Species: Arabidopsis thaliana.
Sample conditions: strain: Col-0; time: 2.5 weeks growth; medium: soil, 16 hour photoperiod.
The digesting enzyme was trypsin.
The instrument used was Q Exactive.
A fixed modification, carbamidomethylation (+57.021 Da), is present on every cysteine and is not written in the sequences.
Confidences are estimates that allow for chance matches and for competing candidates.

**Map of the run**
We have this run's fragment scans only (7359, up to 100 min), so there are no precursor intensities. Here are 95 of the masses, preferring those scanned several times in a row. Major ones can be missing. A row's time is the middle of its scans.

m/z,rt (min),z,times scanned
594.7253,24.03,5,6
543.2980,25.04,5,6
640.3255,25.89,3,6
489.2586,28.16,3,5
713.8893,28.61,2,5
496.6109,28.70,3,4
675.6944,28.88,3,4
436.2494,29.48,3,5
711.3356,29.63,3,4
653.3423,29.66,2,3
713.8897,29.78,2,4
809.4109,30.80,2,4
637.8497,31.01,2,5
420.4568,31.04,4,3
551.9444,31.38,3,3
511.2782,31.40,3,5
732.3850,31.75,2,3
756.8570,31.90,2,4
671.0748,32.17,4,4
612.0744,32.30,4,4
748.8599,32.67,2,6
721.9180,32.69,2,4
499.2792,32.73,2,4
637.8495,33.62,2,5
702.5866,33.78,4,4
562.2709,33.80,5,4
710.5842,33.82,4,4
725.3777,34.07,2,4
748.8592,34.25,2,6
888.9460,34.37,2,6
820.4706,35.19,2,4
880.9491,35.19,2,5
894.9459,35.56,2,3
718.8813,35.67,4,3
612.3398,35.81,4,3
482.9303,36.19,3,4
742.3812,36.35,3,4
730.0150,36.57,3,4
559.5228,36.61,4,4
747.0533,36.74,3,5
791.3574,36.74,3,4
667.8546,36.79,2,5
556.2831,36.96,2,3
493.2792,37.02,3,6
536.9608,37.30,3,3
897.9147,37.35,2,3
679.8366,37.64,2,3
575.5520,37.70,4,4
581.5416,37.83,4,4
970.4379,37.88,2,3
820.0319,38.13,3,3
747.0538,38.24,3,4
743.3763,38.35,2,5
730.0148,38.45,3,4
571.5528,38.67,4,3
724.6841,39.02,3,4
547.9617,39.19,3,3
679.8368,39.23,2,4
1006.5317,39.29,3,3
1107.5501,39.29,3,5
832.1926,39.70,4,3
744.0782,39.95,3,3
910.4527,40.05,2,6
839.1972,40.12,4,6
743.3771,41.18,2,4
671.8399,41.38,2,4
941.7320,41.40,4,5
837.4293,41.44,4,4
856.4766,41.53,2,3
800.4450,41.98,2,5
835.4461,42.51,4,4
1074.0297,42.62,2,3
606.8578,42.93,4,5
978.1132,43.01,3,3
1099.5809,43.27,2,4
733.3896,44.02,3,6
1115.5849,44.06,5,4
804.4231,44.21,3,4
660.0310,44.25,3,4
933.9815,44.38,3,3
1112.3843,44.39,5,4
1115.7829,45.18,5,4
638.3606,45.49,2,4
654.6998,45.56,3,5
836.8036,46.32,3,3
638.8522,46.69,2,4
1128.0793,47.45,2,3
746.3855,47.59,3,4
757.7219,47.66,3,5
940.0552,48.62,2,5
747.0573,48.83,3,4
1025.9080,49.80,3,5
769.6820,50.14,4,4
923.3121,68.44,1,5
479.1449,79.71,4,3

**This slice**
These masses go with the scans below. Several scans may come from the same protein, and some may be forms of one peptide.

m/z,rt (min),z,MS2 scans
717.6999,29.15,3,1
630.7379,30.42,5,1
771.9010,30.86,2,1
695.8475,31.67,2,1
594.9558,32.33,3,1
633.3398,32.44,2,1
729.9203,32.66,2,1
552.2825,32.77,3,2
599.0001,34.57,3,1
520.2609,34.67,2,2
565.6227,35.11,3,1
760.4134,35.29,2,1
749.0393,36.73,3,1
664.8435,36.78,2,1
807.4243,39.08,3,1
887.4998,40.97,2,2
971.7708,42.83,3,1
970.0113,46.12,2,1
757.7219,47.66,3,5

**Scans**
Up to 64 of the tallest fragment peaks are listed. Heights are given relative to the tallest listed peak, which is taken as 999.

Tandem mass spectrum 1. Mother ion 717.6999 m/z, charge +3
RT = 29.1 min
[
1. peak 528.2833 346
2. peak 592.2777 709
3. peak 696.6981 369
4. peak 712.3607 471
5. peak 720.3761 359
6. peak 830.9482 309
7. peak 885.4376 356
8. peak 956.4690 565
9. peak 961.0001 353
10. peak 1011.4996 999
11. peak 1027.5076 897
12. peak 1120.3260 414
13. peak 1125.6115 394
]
Peak annotations: y8 = 1011.4996; b10 = 1027.5076; y5 = 592.2777; b9 = 956.4690; y6 = 720.3761; b8 = 885.4376; y5-CH4SO = 528.2833
Putative peptide: KDELNEVGAAIYQKPM[Oxidation]SNK 0.90

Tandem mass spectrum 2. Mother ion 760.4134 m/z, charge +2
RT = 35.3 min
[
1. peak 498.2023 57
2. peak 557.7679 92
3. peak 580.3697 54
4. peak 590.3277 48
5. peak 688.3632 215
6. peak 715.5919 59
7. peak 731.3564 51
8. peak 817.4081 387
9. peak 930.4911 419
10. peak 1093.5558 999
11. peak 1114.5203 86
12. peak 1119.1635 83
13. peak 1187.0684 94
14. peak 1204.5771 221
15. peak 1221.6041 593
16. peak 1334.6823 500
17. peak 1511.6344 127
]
Peak annotations: y9 = 1093.5558; y10 = 1221.6041; y11 = 1334.6823; y8 = 930.4911; y7 = 817.4081; y10-NH3 = 1204.5771; y6 = 688.3632; b5 = 590.3277
Putative peptide: GKLQYLEGVIDER 0.99

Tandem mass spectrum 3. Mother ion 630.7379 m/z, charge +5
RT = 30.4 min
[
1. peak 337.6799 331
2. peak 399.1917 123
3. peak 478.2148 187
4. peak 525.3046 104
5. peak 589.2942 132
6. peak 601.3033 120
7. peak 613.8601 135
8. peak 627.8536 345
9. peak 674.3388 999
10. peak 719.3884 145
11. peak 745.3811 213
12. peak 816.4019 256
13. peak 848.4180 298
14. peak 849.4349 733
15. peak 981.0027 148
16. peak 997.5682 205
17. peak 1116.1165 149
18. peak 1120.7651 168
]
Peak annotations: y6 = 674.3388; y16²⁺ = 849.4349; b11²⁺ = 627.8536; y8 = 816.4019; y7 = 745.3811; y4 = 478.2148; internal-PVSD = 399.1917; internal-PVAEK = 525.3046
Putative peptide: EKPITDKEVTIPTPVAEKEEVAAPVSDEK 0.60; or something unlisted 0.40

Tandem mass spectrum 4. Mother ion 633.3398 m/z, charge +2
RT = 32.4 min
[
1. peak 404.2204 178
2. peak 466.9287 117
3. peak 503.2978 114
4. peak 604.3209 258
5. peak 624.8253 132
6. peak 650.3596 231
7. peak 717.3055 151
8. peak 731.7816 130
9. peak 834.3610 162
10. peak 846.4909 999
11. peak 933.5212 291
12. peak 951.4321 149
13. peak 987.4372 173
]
Peak annotations: y8 = 846.4909; y9 = 933.5212; y6 = 650.3596; y4 = 404.2204; precursor-NH3²⁺ = 624.8253; y5 = 503.2978
Putative peptide: FGQSPVFVASAR 0.90

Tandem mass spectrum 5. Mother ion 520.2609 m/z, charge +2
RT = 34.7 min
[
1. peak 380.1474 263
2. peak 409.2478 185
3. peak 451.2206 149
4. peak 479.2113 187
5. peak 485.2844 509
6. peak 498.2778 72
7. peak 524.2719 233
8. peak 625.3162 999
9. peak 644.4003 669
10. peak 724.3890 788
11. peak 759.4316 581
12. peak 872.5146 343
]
Peak annotations: y5 = 625.3162; y6 = 724.3890; internal-TDY = 380.1474; y4 = 524.2719; internal-VTDY = 479.2113; y3 = 409.2478
Putative peptide: EWVTDYVK 0.99

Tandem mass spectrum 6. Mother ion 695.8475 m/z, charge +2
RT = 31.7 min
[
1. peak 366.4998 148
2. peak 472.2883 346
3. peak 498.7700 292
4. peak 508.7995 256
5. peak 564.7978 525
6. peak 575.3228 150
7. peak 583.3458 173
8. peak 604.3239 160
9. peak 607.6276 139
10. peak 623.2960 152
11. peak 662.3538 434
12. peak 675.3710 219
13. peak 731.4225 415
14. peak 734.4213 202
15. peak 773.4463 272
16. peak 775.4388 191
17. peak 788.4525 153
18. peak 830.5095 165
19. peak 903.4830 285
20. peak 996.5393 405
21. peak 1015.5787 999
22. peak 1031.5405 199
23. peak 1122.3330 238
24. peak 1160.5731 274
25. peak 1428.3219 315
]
Peak annotations: y6 = 662.3538; y8 = 903.4830; y10 = 1160.5731; y9 = 1031.5405; y7 = 775.4388; y5 = 575.3228
Putative peptide: TEEQQLSAELSR 0.99

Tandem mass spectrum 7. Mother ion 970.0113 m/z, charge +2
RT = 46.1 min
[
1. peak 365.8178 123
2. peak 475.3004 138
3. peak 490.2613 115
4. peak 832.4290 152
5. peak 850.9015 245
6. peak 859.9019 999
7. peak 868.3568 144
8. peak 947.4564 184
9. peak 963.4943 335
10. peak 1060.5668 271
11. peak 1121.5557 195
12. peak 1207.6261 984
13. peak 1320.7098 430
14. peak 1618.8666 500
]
Peak annotations: y11 = 1207.6261; y12 = 1320.7098; y10 = 1060.5668; y9 = 947.4564; y8 = 832.4290
Putative peptide: SYAPSIIFIDEIDAIGSK 0.90

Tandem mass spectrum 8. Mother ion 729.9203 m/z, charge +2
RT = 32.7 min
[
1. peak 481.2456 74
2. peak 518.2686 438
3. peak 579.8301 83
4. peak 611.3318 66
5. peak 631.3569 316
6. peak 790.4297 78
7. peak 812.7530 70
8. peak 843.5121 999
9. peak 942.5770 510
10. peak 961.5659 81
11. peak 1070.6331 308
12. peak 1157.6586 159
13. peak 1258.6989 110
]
Peak annotations: y8 = 843.5121; y9 = 942.5770; y5 = 518.2686; y6 = 631.3569; y10 = 1070.6331; y11 = 1157.6586; y12 = 1258.6989
Putative peptide: VTTSQVLVIGATNR 0.99

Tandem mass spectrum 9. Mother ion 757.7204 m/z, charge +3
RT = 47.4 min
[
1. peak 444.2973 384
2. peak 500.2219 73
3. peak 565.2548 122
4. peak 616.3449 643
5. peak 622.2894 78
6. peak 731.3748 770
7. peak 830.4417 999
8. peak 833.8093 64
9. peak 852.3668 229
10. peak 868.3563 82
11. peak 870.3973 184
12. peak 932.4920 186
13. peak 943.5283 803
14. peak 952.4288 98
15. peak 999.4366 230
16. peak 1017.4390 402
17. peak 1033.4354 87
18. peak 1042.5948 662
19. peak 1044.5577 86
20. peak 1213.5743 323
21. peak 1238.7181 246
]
Peak annotations: no assignments
Putative peptide: no peptide assigned

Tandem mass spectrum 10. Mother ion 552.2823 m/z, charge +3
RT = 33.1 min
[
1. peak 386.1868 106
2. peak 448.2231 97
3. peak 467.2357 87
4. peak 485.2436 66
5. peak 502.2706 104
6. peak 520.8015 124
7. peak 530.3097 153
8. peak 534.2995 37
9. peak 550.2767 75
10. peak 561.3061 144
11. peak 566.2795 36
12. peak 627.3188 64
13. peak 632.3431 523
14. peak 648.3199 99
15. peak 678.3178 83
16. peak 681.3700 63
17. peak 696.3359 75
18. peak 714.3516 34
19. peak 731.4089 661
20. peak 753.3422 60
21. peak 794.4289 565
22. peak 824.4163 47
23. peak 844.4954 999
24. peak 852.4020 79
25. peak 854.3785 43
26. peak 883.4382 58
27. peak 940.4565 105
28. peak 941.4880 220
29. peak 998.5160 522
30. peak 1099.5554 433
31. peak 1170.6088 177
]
Peak annotations: y6 = 794.4289; y8 = 998.5160; y9 = 1099.5554; y7 = 941.4880; y10 = 1170.6088; y4 = 530.3097; internal-TFH = 386.1868; b6-H2O = 467.2357; y9²⁺ = 550.2767; b9-H2O = 696.3359; b6 = 485.2436; y11-H2O²⁺ = 627.3188; b9 = 714.3516
Putative peptide: GPSAATATGFYTFHVK 0.90

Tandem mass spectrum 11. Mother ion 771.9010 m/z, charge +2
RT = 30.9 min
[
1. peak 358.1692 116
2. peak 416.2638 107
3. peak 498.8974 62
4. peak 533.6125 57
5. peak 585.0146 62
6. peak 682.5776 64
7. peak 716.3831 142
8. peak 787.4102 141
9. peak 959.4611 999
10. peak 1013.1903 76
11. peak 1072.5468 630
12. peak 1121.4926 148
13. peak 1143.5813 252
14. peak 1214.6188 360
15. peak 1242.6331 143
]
Peak annotations: y10 = 959.4611; y11 = 1072.5468; y13 = 1214.6188; y12 = 1143.5813; y8 = 787.4102; y4 = 416.2638
Putative peptide: LSQAALGDANADAIGR 0.90

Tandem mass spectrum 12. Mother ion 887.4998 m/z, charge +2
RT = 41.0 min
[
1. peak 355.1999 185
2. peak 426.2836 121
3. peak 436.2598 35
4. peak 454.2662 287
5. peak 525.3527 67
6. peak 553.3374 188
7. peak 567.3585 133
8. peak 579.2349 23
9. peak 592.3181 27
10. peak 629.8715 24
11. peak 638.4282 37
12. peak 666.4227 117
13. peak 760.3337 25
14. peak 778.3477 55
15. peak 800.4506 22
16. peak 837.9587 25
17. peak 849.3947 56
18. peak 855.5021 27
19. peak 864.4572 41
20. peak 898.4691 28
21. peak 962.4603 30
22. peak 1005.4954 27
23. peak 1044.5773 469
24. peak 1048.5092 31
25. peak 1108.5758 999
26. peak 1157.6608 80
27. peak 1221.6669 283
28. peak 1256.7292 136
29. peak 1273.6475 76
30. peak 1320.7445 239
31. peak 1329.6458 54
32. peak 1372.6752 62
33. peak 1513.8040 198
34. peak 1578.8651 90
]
Peak annotations: y10 = 1108.5758; y10-CH4SO = 1044.5773; b5 = 454.2662; y11 = 1221.6669; y12 = 1320.7445; b6 = 553.3374; b4 = 355.1999; y12-CH4SO = 1256.7292; b7 = 666.4227; y11-CH4SO = 1157.6608; y8 = 864.4572; a7 = 638.4282; b5-H2O = 436.2598; precursor-CH4SO²⁺ = 855.5021; y16²⁺ = 837.9587; y8-CH4SO = 800.4506
Putative peptide: VPTGVVIPFGSM[Oxidation]ELALK 0.90

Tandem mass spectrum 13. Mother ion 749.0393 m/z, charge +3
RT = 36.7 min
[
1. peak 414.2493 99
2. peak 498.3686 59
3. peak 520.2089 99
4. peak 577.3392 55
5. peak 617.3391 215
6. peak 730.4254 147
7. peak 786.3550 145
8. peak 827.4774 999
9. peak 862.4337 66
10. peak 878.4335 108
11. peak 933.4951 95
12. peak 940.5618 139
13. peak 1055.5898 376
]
Peak annotations: y7 = 827.4774; y9 = 1055.5898; y5 = 617.3391; y6 = 730.4254; y8 = 940.5618; b5 = 520.2089
Putative peptide: GLM[Oxidation]SDPQGQM[Oxidation]IDLPIQSNLR 0.90

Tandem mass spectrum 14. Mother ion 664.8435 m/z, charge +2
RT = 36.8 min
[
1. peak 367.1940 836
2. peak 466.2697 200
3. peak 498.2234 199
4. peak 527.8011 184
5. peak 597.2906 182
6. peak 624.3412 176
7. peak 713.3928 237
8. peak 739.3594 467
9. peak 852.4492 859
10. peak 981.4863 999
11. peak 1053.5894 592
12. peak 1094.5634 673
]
Peak annotations: y9 = 981.4863; y8 = 852.4492; y3 = 367.1940; y10 = 1094.5634; y7 = 739.3594; y4 = 466.2697; y6 = 624.3412
Putative peptide: YALELS[Formyl]SAVYGK 0.80; or YALELSS[Formyl]AVYGK 0.10
The fragments leave the site open.

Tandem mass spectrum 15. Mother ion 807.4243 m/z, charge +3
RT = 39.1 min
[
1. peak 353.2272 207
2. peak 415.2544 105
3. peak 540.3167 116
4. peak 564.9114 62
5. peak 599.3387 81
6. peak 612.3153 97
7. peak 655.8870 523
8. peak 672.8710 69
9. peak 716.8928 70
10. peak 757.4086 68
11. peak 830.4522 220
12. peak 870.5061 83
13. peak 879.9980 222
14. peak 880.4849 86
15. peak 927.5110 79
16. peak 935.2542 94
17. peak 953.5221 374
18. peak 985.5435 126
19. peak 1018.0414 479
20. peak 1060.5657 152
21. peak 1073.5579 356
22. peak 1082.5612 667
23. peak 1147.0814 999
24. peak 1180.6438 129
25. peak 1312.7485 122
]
Peak annotations: y18²⁺ = 1082.5612; y11²⁺ = 655.8870; y17²⁺ = 1018.0414; y16²⁺ = 953.5221; y18-H2O²⁺ = 1073.5579; y14²⁺ = 830.4522; y10-NH3 = 1180.6438; y10²⁺ = 599.3387
Putative peptide: KQEEFVFSDIPERPVPSLFR 0.90

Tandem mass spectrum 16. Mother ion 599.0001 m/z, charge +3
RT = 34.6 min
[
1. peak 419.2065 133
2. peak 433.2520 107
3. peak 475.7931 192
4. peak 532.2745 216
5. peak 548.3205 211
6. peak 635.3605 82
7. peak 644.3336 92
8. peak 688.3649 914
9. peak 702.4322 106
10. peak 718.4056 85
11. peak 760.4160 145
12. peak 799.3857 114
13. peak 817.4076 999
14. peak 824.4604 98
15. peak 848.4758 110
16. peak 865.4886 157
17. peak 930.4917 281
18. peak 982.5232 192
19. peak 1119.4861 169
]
Relative to scan 2, the neutral mass is about 275.17 Da heavier. The peaks in common include that scan's y6, y7 and y8. Moved by the same mass: scan 2's b5 to 865.4886 (b7 here).
Peak annotations: y7 = 817.4076; y6 = 688.3649; y8 = 930.4917; y4 = 532.2745; b7 = 865.4886; y13²⁺ = 760.4160; b7-NH3 = 848.4758; b7²⁺ = 433.2520; b6 = 702.4322; y14²⁺ = 824.4604
Putative peptide: FKGKLQYLEGVIDER 0.99

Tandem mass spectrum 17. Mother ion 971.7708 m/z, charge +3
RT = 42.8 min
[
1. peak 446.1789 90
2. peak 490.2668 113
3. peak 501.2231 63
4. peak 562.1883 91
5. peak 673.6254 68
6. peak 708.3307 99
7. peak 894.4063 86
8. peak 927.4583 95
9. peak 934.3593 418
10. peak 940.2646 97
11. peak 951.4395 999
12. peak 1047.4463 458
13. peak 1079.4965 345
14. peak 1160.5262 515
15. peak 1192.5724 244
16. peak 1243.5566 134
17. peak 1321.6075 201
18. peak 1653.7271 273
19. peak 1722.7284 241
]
Peak annotations: y7 = 951.4395; b9 = 1160.5262; b8 = 1047.4463; b7 = 934.3593; y8 = 1079.4965; y9 = 1192.5724; y10 = 1321.6075; b10-H2O = 1243.5566; y4 = 490.2668; y5 = 708.3307; b3-H2O = 446.1789; y6 = 894.4063
Putative peptide: HYYPDEELITSDEELQGWW[Dioxidation]SEVR 0.35; or something unlisted 0.65

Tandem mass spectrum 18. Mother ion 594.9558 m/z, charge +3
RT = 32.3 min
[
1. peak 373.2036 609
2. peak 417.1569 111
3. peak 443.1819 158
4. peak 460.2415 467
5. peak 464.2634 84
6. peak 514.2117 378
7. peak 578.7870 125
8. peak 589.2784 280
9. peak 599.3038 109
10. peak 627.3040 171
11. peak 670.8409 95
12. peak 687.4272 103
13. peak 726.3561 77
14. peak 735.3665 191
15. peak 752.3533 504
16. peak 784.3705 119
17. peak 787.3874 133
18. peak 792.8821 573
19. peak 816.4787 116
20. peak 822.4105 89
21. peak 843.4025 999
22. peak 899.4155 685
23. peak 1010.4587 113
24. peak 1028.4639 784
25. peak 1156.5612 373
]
Peak annotations: y14²⁺ = 843.4025; y8 = 1028.4639; y7 = 899.4155; y3 = 373.2036; y13²⁺ = 792.8821; y6 = 752.3533; y4 = 460.2415; b5 = 514.2117; y9 = 1156.5612; y5 = 589.2784; y12²⁺ = 735.3665; b6 = 627.3040; b4 = 443.1819; y9²⁺ = 578.7870; y13-NH3²⁺ = 784.3705; y8-H2O = 1010.4587; a6 = 599.3038; y11²⁺ = 670.8409; y12-H2O²⁺ = 726.3561
Putative peptide: PTDEALKEFYESPEK 0.99

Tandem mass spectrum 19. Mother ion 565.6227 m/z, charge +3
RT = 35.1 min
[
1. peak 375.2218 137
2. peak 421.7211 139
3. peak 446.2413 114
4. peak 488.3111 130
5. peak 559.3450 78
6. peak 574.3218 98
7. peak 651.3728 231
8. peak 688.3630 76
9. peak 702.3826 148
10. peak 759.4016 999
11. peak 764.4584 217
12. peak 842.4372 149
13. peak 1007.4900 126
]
Peak annotations: y8 = 759.4016; y9-CH4SO = 842.4372; y7 = 702.3826; y10 = 1007.4900; b4 = 446.2413; y5 = 574.3218; b6 = 688.3630
Putative peptide: FLNALETM[Oxidation]GGADQLAK 0.90

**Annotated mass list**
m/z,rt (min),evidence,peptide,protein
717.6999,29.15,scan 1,KDELNEVGAAIYQKPM[Oxidation]SNK,At1g29470
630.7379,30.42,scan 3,EKPITDKEVTIPTPVAEKEEVAAPVSDEK (uncertain),"PATL1, if the peptide is right"
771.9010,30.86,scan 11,LSQAALGDANADAIGR,RCA
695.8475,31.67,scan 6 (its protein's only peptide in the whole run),TEEQQLSAELSR,ABH1 (rests on one peptide)
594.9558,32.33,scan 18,PTDEALKEFYESPEK,LOX2
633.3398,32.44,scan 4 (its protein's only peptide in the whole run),FGQSPVFVASAR,CESA6 (rests on one peptide)
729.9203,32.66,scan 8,VTTSQVLVIGATNR,FTSHI4
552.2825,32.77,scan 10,GPSAATATGFYTFHVK,"2-oxoglutarate dehydrogenase, mitochondrial (F4IWV2)"
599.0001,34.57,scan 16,FKGKLQYLEGVIDER,LOX2
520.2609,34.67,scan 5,EWVTDYVK,LOX2
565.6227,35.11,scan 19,FLNALETM[Oxidation]GGADQLAK,GWD3
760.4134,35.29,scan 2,GKLQYLEGVIDER,LOX2
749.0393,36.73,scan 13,GLM[Oxidation]SDPQGQM[Oxidation]IDLPIQSNLR,rpoC2
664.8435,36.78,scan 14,YALELS[Formyl]SAVYGK (site uncertain),LOX2
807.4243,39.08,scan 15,KQEEFVFSDIPERPVPSLFR,a variant or close relative of MPA1
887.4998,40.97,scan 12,VPTGVVIPFGSM[Oxidation]ELALK,GWD3
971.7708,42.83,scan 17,HYYPDEELITSDEELQGWW[Dioxidation]SEVR (only a guess),"LOX2, if the peptide is right"
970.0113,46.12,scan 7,SYAPSIIFIDEIDAIGSK,FTSHI4
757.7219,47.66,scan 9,unknown,-

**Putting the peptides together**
- Scans 2, 5, 14, 16 and 18: 5 peptides of Lipoxygenase 2, chloroplastic (LOX2, P38418). These scans cover residues 617-628, 679-686, 776-790 and 843-857 of its 896 residues. Scan 17 may belong here too.
- Scans 7 and 8: 2 peptides of Probable inactive ATP-dependent zinc metalloprotease FTSHI 4, chloroplastic (FTSHI4, F4KF14). These scans cover residues 406-423 and 452-465 of its 855 residues.
- Scans 12 and 19: 2 peptides of Phosphoglucan, water dikinase, chloroplastic (GWD3, Q6ZY51). These scans cover residues 537-552 and 908-924 of its 1196 residues.